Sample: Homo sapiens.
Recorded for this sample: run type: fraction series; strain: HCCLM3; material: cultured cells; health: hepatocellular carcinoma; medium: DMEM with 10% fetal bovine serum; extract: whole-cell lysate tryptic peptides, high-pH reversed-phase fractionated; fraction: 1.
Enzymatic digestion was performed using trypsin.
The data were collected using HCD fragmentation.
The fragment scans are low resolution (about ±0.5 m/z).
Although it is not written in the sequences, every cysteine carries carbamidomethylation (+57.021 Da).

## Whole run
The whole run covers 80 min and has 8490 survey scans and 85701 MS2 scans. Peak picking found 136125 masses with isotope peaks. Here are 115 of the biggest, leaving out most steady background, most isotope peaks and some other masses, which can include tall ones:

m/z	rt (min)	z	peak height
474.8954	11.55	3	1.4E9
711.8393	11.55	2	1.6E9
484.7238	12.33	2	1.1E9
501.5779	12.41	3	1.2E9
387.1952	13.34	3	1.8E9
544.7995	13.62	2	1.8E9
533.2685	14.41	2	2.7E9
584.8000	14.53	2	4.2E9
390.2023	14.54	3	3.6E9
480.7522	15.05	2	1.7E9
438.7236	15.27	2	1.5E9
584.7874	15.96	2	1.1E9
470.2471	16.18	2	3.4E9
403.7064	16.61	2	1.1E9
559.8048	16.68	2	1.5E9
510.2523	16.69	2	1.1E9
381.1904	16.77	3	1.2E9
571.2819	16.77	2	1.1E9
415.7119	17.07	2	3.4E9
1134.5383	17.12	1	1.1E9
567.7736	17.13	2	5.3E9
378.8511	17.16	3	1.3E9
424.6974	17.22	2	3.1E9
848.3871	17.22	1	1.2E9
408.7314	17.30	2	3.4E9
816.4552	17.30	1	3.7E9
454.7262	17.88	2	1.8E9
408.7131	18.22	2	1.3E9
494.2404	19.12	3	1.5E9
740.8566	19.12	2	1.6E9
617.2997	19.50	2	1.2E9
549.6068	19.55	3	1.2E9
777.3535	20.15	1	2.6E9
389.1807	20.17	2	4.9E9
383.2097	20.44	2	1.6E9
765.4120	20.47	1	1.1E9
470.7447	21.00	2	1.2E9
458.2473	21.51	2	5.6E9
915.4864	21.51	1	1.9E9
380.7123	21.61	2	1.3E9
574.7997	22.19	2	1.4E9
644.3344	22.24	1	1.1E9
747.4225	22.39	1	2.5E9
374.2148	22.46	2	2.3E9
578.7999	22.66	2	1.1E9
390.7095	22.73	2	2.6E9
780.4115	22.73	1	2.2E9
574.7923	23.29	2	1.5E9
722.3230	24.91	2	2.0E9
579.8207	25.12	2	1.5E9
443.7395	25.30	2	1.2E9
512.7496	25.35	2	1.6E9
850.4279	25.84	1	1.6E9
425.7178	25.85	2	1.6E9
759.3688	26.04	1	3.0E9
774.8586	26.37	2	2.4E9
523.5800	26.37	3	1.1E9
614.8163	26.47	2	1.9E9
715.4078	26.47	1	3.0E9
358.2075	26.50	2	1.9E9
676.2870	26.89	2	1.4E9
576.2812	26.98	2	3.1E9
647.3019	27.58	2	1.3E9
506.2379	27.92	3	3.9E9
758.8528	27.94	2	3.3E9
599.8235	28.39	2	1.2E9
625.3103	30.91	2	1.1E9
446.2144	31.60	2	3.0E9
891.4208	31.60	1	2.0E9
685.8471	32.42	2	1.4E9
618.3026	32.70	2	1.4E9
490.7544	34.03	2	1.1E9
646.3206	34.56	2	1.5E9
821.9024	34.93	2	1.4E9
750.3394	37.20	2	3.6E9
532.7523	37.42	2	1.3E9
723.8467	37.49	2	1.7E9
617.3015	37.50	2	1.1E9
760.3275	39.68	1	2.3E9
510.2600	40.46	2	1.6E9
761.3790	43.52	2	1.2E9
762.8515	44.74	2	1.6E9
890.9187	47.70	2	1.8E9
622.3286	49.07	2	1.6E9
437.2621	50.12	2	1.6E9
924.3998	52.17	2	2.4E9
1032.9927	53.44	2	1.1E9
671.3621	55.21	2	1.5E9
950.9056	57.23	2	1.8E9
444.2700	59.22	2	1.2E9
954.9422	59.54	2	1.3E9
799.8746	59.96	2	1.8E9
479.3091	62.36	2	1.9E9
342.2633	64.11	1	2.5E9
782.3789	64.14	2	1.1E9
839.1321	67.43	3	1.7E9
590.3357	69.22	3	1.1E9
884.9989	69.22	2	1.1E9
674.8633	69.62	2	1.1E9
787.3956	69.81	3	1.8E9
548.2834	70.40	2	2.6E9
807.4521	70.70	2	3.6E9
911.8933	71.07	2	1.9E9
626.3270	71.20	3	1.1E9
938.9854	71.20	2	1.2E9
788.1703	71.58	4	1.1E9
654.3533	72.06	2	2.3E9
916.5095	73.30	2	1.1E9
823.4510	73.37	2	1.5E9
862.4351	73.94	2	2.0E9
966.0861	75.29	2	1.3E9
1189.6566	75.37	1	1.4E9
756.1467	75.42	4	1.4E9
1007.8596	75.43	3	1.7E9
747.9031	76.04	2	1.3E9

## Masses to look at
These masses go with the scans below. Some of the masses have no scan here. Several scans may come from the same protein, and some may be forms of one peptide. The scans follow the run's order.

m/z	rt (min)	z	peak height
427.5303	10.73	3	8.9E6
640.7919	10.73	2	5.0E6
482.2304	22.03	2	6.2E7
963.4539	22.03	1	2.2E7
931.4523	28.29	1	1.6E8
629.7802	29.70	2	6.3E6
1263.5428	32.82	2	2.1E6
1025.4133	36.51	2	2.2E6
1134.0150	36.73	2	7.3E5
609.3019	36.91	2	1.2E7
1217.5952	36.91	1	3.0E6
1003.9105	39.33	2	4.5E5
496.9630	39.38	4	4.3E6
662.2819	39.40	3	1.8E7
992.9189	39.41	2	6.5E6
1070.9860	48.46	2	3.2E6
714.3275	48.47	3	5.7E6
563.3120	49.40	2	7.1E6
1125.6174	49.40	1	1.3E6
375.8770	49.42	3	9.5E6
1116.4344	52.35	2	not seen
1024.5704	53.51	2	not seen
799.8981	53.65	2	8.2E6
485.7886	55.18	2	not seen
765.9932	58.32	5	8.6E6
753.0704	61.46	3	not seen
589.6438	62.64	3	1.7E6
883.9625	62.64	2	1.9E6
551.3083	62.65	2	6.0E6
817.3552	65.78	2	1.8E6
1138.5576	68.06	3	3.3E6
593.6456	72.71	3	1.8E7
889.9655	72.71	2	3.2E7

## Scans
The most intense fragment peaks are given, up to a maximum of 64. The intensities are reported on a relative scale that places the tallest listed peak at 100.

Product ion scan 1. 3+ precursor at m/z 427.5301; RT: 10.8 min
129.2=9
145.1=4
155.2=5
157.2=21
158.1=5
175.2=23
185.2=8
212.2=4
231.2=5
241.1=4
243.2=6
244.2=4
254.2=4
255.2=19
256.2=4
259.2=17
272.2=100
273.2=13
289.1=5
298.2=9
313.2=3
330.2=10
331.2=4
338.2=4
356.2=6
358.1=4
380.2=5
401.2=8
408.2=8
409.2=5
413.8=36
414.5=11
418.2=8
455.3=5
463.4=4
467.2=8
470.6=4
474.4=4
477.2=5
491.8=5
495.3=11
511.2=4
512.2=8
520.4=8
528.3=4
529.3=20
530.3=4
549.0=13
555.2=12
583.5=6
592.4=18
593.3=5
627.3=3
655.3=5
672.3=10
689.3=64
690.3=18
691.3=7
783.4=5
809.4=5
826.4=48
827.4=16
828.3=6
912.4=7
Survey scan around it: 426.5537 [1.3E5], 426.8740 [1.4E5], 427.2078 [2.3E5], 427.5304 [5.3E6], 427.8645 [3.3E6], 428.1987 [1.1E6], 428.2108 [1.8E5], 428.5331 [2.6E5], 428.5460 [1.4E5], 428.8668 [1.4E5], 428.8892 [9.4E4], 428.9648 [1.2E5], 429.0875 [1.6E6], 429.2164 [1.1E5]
Best match: PSGGGVHCQEPR (prob. 0.99)
From: OTU domain-containing protein 7B (OTUD7B, Q6GQQ9)
Fragment matches: 175.2 y1; 272.2 y2; 401.2 y3; 529.3 y4; 689.3 y5; 826.4 y6; 413.8 y6^2; 463.4 y7^2; 491.8 y8^2; 520.4 y9^2; 549.0 y10^2; 185.2 b2; 356.2 b5; 455.3 b6; 255.2 y2-NH3; 672.3 y5-NH3; 338.2 b5-H2O; 157.2 a2 or y1-H2O; 592.4 b7 or y11^2; 530.3 y4 iso1; 690.3 y5 iso1; 827.4 y6 iso1

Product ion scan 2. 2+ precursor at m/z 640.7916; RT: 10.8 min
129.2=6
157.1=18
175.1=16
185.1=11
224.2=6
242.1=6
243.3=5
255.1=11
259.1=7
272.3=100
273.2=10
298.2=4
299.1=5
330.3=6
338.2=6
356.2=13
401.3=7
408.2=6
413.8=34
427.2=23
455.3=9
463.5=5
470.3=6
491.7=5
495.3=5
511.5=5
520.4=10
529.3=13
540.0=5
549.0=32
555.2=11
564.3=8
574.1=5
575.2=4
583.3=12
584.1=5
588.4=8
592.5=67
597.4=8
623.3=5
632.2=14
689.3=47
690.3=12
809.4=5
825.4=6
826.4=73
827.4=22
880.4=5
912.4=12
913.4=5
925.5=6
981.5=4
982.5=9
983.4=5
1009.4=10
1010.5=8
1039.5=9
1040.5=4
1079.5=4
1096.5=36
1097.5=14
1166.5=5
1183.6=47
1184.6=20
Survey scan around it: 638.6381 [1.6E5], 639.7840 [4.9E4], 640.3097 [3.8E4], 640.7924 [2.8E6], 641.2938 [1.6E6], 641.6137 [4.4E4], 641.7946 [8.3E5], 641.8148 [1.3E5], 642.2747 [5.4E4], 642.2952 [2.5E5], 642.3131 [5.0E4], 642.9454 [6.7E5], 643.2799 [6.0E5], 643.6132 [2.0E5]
The same neutral mass as scan 1, in a different charge state and at about the same time. Shared peaks include that scan's y4, y5, y6, y6^2, y7^2, y8^2, y9^2 and y10^2.
Best match: PSGGGVHCQEPR (prob. 0.99)
From: OTU domain-containing protein 7B (OTUD7B, Q6GQQ9)
Fragment matches: 175.1 y1; 272.3 y2; 401.3 y3; 529.3 y4; 689.3 y5; 826.4 y6; 413.8 y6^2; 925.5 y7; 463.5 y7^2; 982.5 y8; 491.7 y8^2; 1039.5 y9; 520.4 y9^2; 1096.5 y10; 549.0 y10^2; 1183.6 y11; 592.5 y11^2; 185.1 b2; 242.1 b3; 299.1 b4; 356.2 b5; 455.3 b6; 880.4 b9; 1009.4 b10; 255.1 y2-NH3; 809.4 y6-NH3; 1079.5 y10-NH3; 1166.5 y11-NH3; 583.3 y11-H2O^2; 224.2 b3-H2O; 338.2 b5-H2O; 564.3 a7; 981.5 a10; 157.1 a2 or y1-H2O; 690.3 y5 iso1; 827.4 y6 iso1; 983.4 y8 iso1; 1010.5 b10 iso1; 1040.5 y9 iso1; 1097.5 y10 iso1; 1184.6 y11 iso1

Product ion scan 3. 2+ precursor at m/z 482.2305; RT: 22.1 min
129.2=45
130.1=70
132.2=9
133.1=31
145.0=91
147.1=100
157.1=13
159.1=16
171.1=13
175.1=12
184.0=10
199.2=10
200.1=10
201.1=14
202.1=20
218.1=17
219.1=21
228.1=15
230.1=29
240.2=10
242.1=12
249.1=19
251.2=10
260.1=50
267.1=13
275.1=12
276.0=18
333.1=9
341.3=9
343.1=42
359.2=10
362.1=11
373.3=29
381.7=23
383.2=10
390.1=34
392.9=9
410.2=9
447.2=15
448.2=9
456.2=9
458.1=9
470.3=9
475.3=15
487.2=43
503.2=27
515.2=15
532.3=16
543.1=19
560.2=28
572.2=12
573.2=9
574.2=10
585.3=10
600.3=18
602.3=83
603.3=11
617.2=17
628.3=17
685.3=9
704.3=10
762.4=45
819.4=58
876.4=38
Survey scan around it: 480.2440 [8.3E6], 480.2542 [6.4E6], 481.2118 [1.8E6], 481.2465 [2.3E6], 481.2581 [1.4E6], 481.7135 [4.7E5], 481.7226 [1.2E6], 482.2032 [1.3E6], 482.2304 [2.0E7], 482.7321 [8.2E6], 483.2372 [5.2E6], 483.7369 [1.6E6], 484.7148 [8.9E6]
Best match: SGGCDNLIK (prob. 0.99)
From: Protein SEC13 homolog (SEC13, P55735)
Fragment matches: 147.1 y1; 260.1 y2; 373.3 y3; 487.2 y4; 602.3 y5; 762.4 y6; 381.7 y6^2; 819.4 y7; 410.2 y7^2; 876.4 y8; 145.0 b2; 202.1 b3; 362.1 b4; 704.3 b7; 242.1 y2-H2O; 470.3 y4-NH3; 585.3 y5-NH3; 184.0 b3-H2O; 603.3 y5 iso1

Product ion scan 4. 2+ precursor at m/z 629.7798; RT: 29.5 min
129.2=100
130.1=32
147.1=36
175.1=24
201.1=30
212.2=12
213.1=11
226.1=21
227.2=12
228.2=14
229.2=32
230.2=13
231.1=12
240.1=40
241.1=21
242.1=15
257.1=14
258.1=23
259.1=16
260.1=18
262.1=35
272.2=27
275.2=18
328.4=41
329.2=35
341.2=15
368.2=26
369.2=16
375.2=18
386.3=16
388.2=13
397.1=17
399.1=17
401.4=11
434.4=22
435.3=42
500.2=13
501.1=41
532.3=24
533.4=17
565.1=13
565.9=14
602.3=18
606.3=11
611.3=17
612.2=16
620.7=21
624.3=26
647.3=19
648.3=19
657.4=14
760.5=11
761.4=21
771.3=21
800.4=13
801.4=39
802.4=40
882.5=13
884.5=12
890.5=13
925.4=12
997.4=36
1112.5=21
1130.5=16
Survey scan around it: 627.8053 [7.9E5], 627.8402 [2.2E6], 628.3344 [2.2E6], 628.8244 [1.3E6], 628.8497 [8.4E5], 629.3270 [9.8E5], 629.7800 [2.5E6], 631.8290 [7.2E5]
Best match: SGDDLFPKDDK with a sodium ion in place of a proton (+21.982 Da); the site is not settled (prob. 0.90)
From: Aldo-keto reductase family 1 member B10 (AKR1B10, O60218)
Fragment matches: 147.1 y1; 262.1 y2; 399.1 y3; 624.3 y5; 771.3 y6; 386.3 y6^2; 884.5 y7; 260.1 b3; 375.2 b4; 997.4 b9; 1112.5 b10; 129.2 y1-H2O; 606.3 y5-H2O; 620.7 p-H2O^2

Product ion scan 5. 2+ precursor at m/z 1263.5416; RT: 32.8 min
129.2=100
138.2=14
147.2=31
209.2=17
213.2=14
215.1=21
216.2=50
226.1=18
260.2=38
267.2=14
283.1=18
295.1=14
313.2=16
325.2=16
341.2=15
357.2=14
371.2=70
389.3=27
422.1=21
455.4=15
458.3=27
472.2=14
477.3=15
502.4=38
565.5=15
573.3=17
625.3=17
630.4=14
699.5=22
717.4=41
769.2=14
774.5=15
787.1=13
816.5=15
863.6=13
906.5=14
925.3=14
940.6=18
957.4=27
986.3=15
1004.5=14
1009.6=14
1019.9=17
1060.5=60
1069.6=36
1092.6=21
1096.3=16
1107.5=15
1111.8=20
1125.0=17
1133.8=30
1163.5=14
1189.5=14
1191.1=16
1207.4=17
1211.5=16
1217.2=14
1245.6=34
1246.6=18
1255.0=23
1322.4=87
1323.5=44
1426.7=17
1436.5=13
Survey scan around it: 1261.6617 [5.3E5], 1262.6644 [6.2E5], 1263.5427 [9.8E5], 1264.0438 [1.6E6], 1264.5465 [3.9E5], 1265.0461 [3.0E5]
Best match: [Gln->pyro-Glu]-QNGSNDSDRYSDNEEDSKIELK (prob. 0.99)
From: Lamina-associated polypeptide 2, isoforms beta/gamma (TMPO, P42167)
Fragment matches: 147.2 y1; 260.2 y2; 389.3 y3; 502.4 y4; 630.4 y5; 717.4 y6; 863.6 y14^2; 226.1 b2; 283.1 b3; 957.4 b9; 1207.4 b11; 1322.4 b12; 1436.5 b13; 1069.6 b19^2; 129.2 y1-H2O; 699.5 y6-H2O; 209.2 b2-NH3; 1189.5 b11-H2O; 1323.5 b12 iso1

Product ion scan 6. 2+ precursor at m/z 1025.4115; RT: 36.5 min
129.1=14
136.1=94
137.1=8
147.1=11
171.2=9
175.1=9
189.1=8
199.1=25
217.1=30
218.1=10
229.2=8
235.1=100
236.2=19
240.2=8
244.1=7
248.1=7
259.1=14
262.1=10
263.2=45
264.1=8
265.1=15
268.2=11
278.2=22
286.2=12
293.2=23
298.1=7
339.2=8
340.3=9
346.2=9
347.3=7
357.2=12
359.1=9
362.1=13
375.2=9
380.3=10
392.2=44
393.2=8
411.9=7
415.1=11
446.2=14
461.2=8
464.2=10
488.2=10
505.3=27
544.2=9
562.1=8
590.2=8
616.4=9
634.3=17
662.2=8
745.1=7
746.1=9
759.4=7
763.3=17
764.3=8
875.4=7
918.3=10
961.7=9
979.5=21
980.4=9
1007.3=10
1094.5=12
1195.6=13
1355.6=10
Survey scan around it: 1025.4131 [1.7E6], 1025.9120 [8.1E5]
Best match: VYESESCTDSEEELNMK (prob. 0.99)
From: DNA polymerase delta subunit 3 (POLD3, Q15054)
Fragment matches: 147.1 y1; 278.2 y2; 505.3 y4; 634.3 y5; 763.3 y6; 979.5 y8; 1094.5 y9; 1195.6 y10; 1355.6 y11; 263.2 b2; 129.1 y1-H2O; 488.2 y4-NH3; 875.4 y7-NH3; 461.2 b4-H2O; 590.2 b5-H2O; 235.1 a2; 375.2 y3-NH3 or b3-NH3; 392.2 y3 or b3; 136.1 Y immonium; 764.3 y6 iso1; 980.4 y8 iso1

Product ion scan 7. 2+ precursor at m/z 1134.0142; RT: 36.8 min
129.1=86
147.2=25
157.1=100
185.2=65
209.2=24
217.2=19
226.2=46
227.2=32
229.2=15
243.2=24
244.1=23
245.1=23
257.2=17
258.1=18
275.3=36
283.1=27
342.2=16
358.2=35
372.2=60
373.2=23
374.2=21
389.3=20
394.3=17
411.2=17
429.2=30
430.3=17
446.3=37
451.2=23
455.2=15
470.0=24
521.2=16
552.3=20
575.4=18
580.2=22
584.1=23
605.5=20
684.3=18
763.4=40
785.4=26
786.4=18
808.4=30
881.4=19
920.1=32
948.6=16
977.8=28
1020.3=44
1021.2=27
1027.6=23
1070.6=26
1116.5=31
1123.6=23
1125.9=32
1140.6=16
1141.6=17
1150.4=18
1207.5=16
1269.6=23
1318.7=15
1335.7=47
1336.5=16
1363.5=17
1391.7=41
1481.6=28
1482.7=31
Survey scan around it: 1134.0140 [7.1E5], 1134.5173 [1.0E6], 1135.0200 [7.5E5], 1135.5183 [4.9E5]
Best match: none found

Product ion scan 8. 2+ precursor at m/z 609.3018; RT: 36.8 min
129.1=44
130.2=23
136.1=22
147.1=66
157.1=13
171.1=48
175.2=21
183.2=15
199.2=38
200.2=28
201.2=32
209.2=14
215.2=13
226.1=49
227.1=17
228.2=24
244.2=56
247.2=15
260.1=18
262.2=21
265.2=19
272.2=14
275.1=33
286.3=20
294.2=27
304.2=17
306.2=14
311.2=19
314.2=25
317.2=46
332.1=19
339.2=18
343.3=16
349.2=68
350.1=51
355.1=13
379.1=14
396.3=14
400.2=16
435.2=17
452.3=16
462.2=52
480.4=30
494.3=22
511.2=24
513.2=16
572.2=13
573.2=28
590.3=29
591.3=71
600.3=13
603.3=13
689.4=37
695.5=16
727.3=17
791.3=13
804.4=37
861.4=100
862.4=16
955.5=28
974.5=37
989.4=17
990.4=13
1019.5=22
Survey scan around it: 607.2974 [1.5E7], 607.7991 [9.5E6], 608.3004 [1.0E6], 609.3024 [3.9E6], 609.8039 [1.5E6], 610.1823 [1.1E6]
Best match: ENLGDVQISDK (prob. 0.99)
From: Mitochondrial disaggregase (CLPB, Q9H078)
Fragment matches: 147.1 y1; 262.2 y2; 349.2 y3; 462.2 y4; 590.3 y5; 689.4 y6; 804.4 y7; 861.4 y8; 974.5 y9; 244.2 b2; 129.1 y1-H2O; 332.1 y3-NH3; 573.2 y5-NH3; 226.1 b2-H2O; 339.2 b3-H2O; 396.3 b4-H2O; 511.2 b5-H2O; 862.4 y8 iso1

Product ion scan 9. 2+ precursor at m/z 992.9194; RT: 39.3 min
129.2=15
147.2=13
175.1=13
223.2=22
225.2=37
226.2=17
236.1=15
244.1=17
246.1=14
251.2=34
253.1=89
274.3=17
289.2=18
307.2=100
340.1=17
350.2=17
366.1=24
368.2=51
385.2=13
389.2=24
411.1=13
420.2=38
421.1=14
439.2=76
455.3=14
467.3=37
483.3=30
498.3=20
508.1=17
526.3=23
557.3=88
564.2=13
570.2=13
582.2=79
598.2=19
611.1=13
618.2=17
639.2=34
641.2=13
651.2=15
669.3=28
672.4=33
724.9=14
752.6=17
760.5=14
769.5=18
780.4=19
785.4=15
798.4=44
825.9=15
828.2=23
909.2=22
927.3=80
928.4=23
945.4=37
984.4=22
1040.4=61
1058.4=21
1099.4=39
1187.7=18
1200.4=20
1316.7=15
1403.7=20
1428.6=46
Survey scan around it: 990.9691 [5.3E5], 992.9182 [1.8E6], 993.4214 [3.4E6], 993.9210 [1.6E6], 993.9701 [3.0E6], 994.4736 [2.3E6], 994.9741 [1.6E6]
Best match: VDDHDSEEICLDHLCK (prob. 0.99)
From: Zinc finger CCCH-type antiviral protein 1 (ZC3HAV1, Q7Z2W4)
Fragment matches: 147.2 y1; 307.2 y2; 420.2 y3; 557.3 y4; 672.4 y5; 785.4 y6; 945.4 y7; 1058.4 y8; 1187.7 y9; 1316.7 y10; 1403.7 y11; 467.3 b4; 582.2 b5; 669.3 b6; 798.4 b7; 927.3 b8; 1040.4 b9; 1200.4 b10; 1428.6 b12; 289.2 y2-H2O; 564.2 b5-H2O; 651.2 b6-H2O; 780.4 b7-H2O; 909.2 b8-H2O; 439.2 a4; 641.2 a6; 421.1 y3 iso1

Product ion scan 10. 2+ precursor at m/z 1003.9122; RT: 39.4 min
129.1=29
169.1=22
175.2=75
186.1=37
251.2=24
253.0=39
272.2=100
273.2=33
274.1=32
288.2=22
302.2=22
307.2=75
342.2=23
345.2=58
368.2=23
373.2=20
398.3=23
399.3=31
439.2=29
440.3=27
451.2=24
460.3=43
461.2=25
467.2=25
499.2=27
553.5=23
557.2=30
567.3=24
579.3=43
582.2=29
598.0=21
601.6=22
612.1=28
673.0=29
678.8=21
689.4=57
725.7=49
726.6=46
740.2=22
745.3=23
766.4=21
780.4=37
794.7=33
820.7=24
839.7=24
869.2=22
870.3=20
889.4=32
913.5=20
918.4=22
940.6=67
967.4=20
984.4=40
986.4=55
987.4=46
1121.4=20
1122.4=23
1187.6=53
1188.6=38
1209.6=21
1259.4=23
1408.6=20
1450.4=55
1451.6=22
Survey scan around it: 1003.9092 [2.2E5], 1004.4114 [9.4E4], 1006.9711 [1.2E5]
Relative to scan 9, the neutral mass is about 21.99 Da heavier. Recurring here: scan 9's b4, b5, y2 and y4. Shifted by that mass: that scan's b12 to 1450.4, y7 to 967.4, y9 to 1209.6.
Best match: VDDHDSEEICLDHLCK with a sodium ion in place of a proton (+21.982 Da); the site is not settled (prob. 0.90)
From: Zinc finger CCCH-type antiviral protein 1 (ZC3HAV1, Q7Z2W4)
Fragment matches: 307.2 y2; 557.2 y4; 967.4 y7; 1209.6 y9; 467.2 b4; 582.2 b5; 1450.4 b12; 725.7 b12^2; 129.1 y1-H2O; 1408.6 y11-NH3; 302.2 a3; 439.2 a4; 1451.6 b12 iso1

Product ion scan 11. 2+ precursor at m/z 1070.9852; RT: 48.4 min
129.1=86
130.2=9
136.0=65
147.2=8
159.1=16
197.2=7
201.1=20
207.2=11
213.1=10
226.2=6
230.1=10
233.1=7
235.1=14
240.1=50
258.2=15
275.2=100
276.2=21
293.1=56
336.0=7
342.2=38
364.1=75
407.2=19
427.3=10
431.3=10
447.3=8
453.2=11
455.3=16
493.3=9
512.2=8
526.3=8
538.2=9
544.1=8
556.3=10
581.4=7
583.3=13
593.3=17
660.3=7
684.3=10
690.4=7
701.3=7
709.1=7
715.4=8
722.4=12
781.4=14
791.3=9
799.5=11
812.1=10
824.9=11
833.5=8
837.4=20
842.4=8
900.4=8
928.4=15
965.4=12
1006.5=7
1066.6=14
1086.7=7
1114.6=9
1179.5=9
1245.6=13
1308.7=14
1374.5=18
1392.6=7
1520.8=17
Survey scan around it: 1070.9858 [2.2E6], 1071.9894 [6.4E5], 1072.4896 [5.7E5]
Best match: [Acetyl]-SYAEKPDEITKDEWMEK (prob. 0.99)
From: Glucose-induced degradation protein 8 homolog (GID8, Q9NWU2)
Fragment matches: 147.2 y1; 407.2 y3; 593.3 y4; 722.4 y5; 837.4 y6; 965.4 y7; 1066.6 y8; 1179.5 y9; 1308.7 y10; 1520.8 y12; 824.9 y13^2; 1006.5 y16^2; 293.1 b2; 364.1 b3; 493.3 b4; 833.5 b7; 538.2 b9^2; 129.1 y1-H2O; 258.2 y2-H2O; 581.4 y9-H2O^2; 275.2 b2-H2O; 701.3 b6-NH3; 336.0 a3; 690.4 a6; 136.0 Y immonium; 159.1 W immonium

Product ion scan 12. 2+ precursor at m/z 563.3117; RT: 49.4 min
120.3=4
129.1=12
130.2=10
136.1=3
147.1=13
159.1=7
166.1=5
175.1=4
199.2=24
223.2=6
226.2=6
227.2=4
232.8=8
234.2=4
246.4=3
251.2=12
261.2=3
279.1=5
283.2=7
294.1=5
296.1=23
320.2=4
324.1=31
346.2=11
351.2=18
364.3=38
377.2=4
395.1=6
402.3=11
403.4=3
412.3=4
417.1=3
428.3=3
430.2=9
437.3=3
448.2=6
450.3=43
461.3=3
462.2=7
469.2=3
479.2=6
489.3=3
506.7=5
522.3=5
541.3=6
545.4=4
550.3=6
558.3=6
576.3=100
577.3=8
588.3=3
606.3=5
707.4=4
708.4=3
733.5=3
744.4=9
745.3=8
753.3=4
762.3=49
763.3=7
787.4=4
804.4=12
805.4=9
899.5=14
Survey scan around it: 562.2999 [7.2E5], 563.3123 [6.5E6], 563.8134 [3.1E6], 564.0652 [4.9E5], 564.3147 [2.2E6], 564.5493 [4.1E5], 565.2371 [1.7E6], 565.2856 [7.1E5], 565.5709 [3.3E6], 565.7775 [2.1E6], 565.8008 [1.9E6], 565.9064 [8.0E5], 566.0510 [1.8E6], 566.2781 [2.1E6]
Best match: LIHWPQGFK (prob. 0.99)
From: Aldo-keto reductase family 1 member B10 (AKR1B10, O60218) (or a close relative)
Fragment matches: 147.1 y1; 294.1 y2; 351.2 y3; 479.2 y4; 576.3 y5; 762.3 y6; 899.5 y7; 450.3 y7^2; 506.7 y8^2; 227.2 b2; 364.3 b3; 550.3 b4; 324.1 b5^2; 129.1 y1-H2O; 461.3 y4-H2O; 462.2 y4-NH3; 558.3 y5-H2O; 744.4 y6-H2O; 346.2 b3-H2O; 199.2 a2; 522.3 a4; 804.4 a7; 159.1 W immonium; 577.3 y5 iso1; 763.3 y6 iso1

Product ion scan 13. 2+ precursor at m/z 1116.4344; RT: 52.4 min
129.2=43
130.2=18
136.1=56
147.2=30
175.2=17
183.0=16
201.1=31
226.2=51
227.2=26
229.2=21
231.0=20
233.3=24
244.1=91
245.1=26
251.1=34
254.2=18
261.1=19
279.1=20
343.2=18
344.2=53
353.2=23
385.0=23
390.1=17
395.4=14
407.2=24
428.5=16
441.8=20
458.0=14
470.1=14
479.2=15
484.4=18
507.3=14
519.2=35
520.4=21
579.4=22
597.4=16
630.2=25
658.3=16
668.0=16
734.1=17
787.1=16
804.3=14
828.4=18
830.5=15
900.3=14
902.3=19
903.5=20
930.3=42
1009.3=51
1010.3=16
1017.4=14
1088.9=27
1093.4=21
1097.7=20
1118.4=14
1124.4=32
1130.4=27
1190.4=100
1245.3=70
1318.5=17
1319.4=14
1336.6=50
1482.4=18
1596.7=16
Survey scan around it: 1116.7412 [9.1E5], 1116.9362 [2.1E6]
Best match: VEDYEPYPDDGMGYGDYPK with a sodium ion in place of a proton (+21.982 Da); the site is not settled (prob. 0.90)
From: NADH dehydrogenase [ubiquinone] 1 beta subcomplex subunit 8, mitochondrial (NDUFB8, O95169)
Fragment matches: 147.2 y1; 244.1 y2; 407.2 y3; 579.4 y5; 930.3 y8; 1124.4 y10; 1336.6 y12; 1596.7 y14; 229.2 b2; 344.2 b3; 507.3 b4; 1245.3 b10; 129.2 y1-H2O; 226.2 y2-H2O; 390.1 y3-NH3; 1318.5 y12-H2O; 201.1 a2; 479.2 a4; 136.1 Y immonium; 1319.4 y12-H2O iso1

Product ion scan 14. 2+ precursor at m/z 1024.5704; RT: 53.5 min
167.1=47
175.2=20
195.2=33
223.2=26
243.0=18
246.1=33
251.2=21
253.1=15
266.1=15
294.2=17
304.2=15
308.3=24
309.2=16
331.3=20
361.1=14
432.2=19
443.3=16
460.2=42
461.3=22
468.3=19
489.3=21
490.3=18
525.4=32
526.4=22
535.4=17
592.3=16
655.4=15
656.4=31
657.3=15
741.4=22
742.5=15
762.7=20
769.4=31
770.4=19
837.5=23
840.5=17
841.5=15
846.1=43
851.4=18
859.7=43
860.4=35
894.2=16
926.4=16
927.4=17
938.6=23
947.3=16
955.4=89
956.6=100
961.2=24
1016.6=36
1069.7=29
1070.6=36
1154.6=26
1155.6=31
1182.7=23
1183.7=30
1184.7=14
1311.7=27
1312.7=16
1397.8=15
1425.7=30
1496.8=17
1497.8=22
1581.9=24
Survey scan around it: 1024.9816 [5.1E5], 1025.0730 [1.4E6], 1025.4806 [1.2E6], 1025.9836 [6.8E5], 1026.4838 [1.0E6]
Best match: RFGVPVIADGGIQNVGHIAK (prob. 0.99)
From: Inosine-5'-monophosphate dehydrogenase 2 (IMPDH2, P12268)
Fragment matches: 331.3 y3; 468.3 y4; 525.4 y5; 304.2 b2; 361.1 b3; 460.2 b4; 656.4 b6; 769.4 b7; 840.5 b8; 955.4 b9; 1069.7 b11; 535.4 b11^2; 1182.7 b12; 762.7 b15^2; 859.7 b17^2; 443.3 b4-NH3; 938.6 b9-NH3; 432.2 a4; 741.4 a7; 927.4 a9; 1154.6 a12; 1016.6 p-NH3^2; 657.3 b6 iso1; 770.4 b7 iso1

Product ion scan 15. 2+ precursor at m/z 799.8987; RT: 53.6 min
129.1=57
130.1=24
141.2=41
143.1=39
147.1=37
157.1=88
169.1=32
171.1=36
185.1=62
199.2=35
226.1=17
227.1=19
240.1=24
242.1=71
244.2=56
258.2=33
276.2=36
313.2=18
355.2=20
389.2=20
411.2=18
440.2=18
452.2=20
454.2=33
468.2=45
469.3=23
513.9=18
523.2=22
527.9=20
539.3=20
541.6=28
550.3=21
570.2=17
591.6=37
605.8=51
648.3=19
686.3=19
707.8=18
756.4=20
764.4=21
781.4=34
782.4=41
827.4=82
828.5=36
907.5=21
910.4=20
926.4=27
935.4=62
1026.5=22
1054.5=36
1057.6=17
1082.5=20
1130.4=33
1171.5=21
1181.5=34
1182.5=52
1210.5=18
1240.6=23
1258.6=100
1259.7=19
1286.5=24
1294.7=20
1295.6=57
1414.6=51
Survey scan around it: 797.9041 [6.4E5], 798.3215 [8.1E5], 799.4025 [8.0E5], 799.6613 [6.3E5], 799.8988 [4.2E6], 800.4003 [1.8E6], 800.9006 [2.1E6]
Best match: unassigned

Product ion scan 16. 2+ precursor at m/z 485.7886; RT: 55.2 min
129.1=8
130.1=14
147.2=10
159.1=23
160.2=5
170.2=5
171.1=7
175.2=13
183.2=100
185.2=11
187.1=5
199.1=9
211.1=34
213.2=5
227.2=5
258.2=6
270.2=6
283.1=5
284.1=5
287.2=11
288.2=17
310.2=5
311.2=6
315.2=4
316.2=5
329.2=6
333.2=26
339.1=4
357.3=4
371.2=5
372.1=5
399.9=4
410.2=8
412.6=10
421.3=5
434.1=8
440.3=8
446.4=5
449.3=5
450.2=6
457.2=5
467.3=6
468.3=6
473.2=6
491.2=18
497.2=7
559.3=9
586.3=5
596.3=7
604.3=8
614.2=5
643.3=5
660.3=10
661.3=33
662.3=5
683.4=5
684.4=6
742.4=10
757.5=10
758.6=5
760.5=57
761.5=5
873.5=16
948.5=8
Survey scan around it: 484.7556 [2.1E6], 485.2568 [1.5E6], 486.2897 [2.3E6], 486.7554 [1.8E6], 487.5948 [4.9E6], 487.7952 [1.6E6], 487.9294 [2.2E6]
Best match: PIVGLGTWK (prob. 0.99)
From: Aldo-keto reductase family 1 member B10 (AKR1B10, O60218)
Fragment matches: 147.2 y1; 333.2 y2; 434.1 y3; 491.2 y4; 604.3 y5; 661.3 y6; 760.5 y7; 873.5 y8; 211.1 b2; 310.2 b3; 129.1 y1-H2O; 130.1 y1-NH3; 315.2 y2-H2O; 316.2 y2-NH3; 473.2 y4-H2O; 586.3 y5-H2O; 643.3 y6-H2O; 742.4 y7-H2O; 183.2 a2; 159.1 W immonium; 662.3 y6 iso1; 761.5 y7 iso1

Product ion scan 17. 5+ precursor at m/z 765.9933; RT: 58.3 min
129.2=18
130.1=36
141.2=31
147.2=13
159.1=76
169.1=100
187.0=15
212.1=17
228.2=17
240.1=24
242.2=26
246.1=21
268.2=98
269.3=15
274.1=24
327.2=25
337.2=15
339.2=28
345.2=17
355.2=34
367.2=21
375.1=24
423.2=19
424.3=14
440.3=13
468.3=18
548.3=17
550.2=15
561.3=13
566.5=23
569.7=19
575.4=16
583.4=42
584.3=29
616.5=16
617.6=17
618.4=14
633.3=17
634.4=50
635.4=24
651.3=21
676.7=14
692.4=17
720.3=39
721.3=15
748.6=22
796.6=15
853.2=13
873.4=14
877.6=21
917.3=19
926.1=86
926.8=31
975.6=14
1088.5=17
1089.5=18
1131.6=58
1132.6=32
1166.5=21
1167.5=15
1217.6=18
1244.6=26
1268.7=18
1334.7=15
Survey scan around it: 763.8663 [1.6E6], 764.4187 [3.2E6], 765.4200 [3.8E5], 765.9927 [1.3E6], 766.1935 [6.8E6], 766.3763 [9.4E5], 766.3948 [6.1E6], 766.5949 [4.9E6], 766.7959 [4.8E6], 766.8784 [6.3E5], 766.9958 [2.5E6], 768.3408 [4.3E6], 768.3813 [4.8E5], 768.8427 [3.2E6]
Best match: INNAHTIGCNAVSWAPAVVPGSLIDHPSGQKPNYIK (prob. 0.99)
From: Protein SEC13 homolog (SEC13, P55735)
Fragment matches: 147.2 y1; 423.2 y3; 212.1 y3^2; 634.4 y5; 1131.6 y10; 566.5 y10^2; 1268.7 y11; 692.4 y12^2; 877.6 y16^2; 926.1 y17^2; 975.6 y18^2; 228.2 b2; 550.2 b5; 651.3 b6; 548.3 b10^2; 1166.5 b11; 242.2 y2-H2O; 873.4 y7-NH3; 1334.7 b13-H2O; 633.3 b6-H2O or b12^2; 159.1 W immonium; 635.4 y5 iso1; 1132.6 y10 iso1; 1167.5 b11 iso1

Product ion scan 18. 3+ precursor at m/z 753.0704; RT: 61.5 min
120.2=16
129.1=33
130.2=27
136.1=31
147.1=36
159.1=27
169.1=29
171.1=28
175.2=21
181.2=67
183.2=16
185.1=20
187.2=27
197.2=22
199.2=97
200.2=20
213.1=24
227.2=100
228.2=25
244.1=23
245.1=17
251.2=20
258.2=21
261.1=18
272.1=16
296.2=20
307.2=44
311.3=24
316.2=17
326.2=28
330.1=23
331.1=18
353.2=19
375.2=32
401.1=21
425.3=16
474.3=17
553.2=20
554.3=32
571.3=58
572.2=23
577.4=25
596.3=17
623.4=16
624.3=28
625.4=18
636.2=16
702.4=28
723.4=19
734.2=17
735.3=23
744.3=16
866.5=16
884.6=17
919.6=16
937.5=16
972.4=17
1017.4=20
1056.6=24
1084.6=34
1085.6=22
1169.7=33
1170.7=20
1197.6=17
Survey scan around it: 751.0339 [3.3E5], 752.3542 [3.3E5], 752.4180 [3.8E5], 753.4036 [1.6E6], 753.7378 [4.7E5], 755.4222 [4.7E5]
Best match: LSNSSSSVSPLILSSNLPVNNK (prob. 0.90)
From: Ashwin (C2orf49, Q9BVC5)
Fragment matches: 147.1 y1; 261.1 y2; 375.2 y3; 474.3 y4; 571.3 y5; 129.1 y1-H2O; 244.1 y2-NH3; 553.2 y5-H2O; 554.3 y5-NH3; 744.3 b8-H2O; 972.4 y9 or y19^2; 572.2 y5 iso1

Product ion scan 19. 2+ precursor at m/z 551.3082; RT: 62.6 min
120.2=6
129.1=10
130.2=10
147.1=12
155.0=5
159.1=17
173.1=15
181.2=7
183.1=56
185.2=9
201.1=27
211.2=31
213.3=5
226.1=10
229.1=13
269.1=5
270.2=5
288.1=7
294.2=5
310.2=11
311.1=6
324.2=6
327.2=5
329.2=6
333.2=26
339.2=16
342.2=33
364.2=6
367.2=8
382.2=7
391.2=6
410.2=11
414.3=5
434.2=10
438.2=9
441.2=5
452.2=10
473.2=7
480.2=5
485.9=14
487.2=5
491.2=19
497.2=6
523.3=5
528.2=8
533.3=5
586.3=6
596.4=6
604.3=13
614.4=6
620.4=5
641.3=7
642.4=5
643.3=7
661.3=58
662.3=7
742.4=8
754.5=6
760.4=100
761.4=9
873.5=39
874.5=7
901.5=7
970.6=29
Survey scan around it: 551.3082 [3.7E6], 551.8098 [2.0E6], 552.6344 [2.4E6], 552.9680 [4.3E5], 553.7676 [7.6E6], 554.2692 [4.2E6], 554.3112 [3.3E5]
Against scan 16, the neutral mass is about 131.04 Da heavier. Recurring here: scan 16's y1, y2, y3, y4, y5, y6, y7 and y8. Moved by the same mass: scan 16's b2 to 342.2 (b3 here), b3 to 441.2 (b4 here).
Best match: MPIVGLGTWK (prob. 0.99)
From: Aldo-keto reductase family 1 member B10 (AKR1B10, O60218)
Fragment matches: 147.1 y1; 333.2 y2; 434.2 y3; 491.2 y4; 604.3 y5; 661.3 y6; 760.4 y7; 873.5 y8; 970.6 y9; 485.9 y9^2; 229.1 b2; 342.2 b3; 441.2 b4; 129.1 y1-H2O; 473.2 y4-H2O; 586.3 y5-H2O; 643.3 y6-H2O; 742.4 y7-H2O; 211.2 b2-H2O; 324.2 b3-H2O; 480.2 b5-H2O; 201.1 a2; 159.1 W immonium; 662.3 y6 iso1; 761.4 y7 iso1; 874.5 y8 iso1

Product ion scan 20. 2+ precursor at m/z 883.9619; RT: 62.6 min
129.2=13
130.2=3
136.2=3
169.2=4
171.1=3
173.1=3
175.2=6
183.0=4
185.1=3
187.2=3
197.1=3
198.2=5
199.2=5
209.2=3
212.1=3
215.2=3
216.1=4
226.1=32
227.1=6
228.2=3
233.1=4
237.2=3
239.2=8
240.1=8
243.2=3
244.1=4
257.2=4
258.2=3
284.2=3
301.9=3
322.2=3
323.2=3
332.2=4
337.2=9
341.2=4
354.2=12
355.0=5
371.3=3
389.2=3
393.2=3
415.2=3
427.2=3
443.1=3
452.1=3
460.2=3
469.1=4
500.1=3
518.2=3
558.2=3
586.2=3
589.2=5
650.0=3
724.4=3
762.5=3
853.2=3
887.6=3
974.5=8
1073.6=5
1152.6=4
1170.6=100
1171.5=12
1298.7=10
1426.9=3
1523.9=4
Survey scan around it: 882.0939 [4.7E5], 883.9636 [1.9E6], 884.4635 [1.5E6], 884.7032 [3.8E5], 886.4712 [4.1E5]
Best match: NEPQKPVSAYALFFR (prob. 0.99)
From: TOX high mobility group box family member 4 (TOX4, O94842) (or a close relative)
Fragment matches: 175.2 y1; 322.2 y2; 887.6 y7; 974.5 y8; 1073.6 y9; 1170.6 y10; 1426.9 y12; 1523.9 y13; 762.5 y13^2; 244.1 b2; 341.2 b3; 1152.6 y10-H2O; 226.1 b2-H2O; 452.1 b4-NH3; 216.1 a2; 1298.7 y11 or b12; 136.2 Y immonium; 1171.5 y10 iso1

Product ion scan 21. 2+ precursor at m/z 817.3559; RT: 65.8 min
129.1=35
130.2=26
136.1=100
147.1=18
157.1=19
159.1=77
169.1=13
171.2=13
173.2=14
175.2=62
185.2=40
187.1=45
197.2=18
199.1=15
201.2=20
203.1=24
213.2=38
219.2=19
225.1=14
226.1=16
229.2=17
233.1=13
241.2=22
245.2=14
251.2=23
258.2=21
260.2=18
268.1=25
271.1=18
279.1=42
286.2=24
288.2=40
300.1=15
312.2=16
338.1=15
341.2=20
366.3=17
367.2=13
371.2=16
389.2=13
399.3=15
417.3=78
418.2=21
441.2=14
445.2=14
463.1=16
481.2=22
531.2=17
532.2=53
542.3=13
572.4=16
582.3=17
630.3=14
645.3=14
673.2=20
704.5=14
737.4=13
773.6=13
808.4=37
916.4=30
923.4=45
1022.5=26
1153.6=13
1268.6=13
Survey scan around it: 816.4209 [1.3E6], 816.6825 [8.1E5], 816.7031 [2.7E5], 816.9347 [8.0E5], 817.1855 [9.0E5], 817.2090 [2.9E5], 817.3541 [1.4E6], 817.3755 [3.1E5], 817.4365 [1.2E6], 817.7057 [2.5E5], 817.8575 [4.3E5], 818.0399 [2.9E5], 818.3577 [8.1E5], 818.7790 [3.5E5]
Best match: SDYDMVDYLN[Deamidated]ELR (prob. 0.98)
From: Importin subunit beta-1 (KPNB1, Q14974)
Fragment matches: 175.2 y1; 288.2 y2; 417.3 y3; 532.2 y4; 645.3 y5; 923.4 y7; 1022.5 y8; 1153.6 y9; 1268.6 y10; 203.1 b2; 366.3 b3; 481.2 b4; 157.1 y1-H2O; 185.2 b2-H2O; 463.1 b4-H2O; 338.1 a3; 136.1 Y immonium; 418.2 y3 iso1

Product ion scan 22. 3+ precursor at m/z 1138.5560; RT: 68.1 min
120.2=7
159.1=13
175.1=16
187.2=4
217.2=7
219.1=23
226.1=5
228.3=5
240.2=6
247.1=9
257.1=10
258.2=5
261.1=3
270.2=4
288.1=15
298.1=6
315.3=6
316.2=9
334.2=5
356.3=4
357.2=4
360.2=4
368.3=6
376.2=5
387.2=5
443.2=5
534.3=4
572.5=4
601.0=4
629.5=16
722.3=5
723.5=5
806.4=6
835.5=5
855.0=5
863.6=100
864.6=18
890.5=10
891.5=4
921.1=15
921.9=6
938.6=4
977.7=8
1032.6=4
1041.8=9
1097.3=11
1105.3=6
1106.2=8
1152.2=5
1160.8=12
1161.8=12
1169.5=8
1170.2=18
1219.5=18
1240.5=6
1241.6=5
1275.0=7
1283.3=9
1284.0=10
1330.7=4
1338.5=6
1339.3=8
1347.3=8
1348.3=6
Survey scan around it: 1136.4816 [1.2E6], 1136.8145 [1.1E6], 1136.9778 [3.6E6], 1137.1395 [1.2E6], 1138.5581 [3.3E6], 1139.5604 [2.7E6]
Best match: FVSEAWQQVQQQLDGGPAGEGGPRPVQYVER as its M+1 isotope (prob. 0.85)
From: MAPK regulated corepressor interacting protein 2 (MCRIP2, Q9BUT9)
Fragment matches: 175.1 y1; 890.5 y7; 572.5 y9^2; 601.0 y10^2; 629.5 y11^2; 806.4 y15^2; 863.6 y17^2; 921.1 y18^2; 977.7 y19^2; 1041.8 y20^2; 1169.5 y22^2; 1219.5 y23^2; 1283.3 y24^2; 1347.3 y25^2; 247.1 b2; 334.2 b3; 534.3 b5; 1032.6 y20-H2O^2; 1160.8 y22-H2O^2; 316.2 b3-H2O; 219.1 a2; 159.1 W immonium; 891.5 y7 iso1

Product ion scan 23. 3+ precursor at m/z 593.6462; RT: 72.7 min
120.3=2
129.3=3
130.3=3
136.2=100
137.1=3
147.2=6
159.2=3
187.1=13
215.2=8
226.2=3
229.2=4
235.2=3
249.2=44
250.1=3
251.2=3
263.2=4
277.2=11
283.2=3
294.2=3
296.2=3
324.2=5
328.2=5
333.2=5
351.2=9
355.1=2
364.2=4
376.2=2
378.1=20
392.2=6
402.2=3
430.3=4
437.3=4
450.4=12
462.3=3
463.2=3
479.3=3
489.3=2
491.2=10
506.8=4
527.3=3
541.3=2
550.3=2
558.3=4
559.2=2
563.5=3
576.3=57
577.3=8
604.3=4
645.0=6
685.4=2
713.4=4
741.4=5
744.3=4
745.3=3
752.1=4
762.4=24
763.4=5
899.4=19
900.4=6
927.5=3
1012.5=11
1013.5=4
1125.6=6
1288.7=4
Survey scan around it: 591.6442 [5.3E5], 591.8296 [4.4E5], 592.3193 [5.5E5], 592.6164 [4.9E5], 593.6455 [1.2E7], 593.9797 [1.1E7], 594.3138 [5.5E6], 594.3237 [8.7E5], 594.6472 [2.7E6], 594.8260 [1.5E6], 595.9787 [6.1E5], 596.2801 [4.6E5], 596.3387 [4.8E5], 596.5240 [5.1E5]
Relative to scan 12, this peptide measures about 653.31 Da heavier. The peaks in common include scan 12's y2, y3, y4, y5, y6, y7, y7^2 and y8^2.
Best match: YLDVYLIHWPQGFK (prob. 0.99)
From: Aldo-keto reductase family 1 member B10 (AKR1B10, O60218) (or a close relative)
Fragment matches: 147.2 y1; 294.2 y2; 351.2 y3; 479.3 y4; 576.3 y5; 762.4 y6; 899.4 y7; 450.4 y7^2; 1012.5 y8; 506.8 y8^2; 1125.6 y9; 563.5 y9^2; 1288.7 y10; 645.0 y10^2; 752.1 y12^2; 277.2 b2; 392.2 b3; 491.2 b4; 333.2 y3-H2O; 462.3 y4-NH3; 558.3 y5-H2O; 744.3 y6-H2O; 249.2 a2; 364.2 a3; 136.2 Y immonium; 159.2 W immonium; 577.3 y5 iso1; 763.4 y6 iso1; 900.4 y7 iso1; 1013.5 y8 iso1

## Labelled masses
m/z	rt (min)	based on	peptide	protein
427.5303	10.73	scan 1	PSGGGVHCQEPR	OTUD7B
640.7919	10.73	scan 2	PSGGGVHCQEPR	OTUD7B
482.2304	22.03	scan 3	SGGCDNLIK	SEC13
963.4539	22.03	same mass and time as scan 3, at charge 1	SGGCDNLIK	SEC13
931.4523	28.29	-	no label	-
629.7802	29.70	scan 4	SGDDLFPKDDK and a sodium ion in place of a proton (+21.982 Da), position not fixed by the fragments	AKR1B10
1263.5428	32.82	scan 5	[Gln->pyro-Glu]-QNGSNDSDRYSDNEEDSKIELK	TMPO
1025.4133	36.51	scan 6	VYESESCTDSEEELNMK	POLD3
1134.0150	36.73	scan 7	no label	-
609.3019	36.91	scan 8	ENLGDVQISDK	CLPB
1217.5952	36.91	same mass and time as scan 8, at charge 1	ENLGDVQISDK	CLPB
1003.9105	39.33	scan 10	VDDHDSEEICLDHLCK, carrying a sodium ion in place of a proton (+21.982 Da) at an undetermined site	ZC3HAV1
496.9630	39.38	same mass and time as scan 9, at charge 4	VDDHDSEEICLDHLCK	ZC3HAV1
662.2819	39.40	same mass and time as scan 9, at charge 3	VDDHDSEEICLDHLCK	ZC3HAV1
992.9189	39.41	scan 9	VDDHDSEEICLDHLCK	ZC3HAV1
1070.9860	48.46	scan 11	[Acetyl]-SYAEKPDEITKDEWMEK	GID8
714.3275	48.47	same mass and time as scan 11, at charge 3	[Acetyl]-SYAEKPDEITKDEWMEK	GID8
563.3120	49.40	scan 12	LIHWPQGFK	AKR1B10 (or a close relative)
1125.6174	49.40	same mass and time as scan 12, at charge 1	LIHWPQGFK	AKR1B10 (or a close relative)
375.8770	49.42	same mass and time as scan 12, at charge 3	LIHWPQGFK	AKR1B10 (or a close relative)
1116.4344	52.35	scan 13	VEDYEPYPDDGMGYGDYPK and a sodium ion in place of a proton (+21.982 Da), position not fixed by the fragments	NDUFB8
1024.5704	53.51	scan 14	RFGVPVIADGGIQNVGHIAK	IMPDH2
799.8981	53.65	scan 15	no label	-
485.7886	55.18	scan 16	PIVGLGTWK	AKR1B10
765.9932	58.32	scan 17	INNAHTIGCNAVSWAPAVVPGSLIDHPSGQKPNYIK	SEC13
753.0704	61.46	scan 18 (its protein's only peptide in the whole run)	LSNSSSSVSPLILSSNLPVNNK	C2orf49 (rests on one peptide)
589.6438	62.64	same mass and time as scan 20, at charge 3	NEPQKPVSAYALFFR	TOX4 (or a close relative)
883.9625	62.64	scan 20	NEPQKPVSAYALFFR	TOX4 (or a close relative)
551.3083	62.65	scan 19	MPIVGLGTWK	AKR1B10
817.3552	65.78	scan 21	SDYDMVDYLN[Deamidated]ELR	KPNB1
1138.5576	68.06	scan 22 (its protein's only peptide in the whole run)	FVSEAWQQVQQQLDGGPAGEGGPRPVQYVER as its M+1 isotope	MCRIP2 (rests on one peptide)
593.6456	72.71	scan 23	YLDVYLIHWPQGFK	AKR1B10 (or a close relative)
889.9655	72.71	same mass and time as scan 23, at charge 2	YLDVYLIHWPQGFK	AKR1B10 (or a close relative)

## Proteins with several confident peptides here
- Scans 3 and 17: 2 peptides of Protein SEC13 homolog (SEC13, P55735). These scans cover residues 145-180 and 184-192 of its 322 residues.
- Scans 4, 12, 16, 19 and 23: 5 peptides of Aldo-keto reductase family 1 member B10 (AKR1B10, O60218). These scans cover residues 13-22 and 104-128 of its 316 residues. 2 of the peptides could also come from a close relative.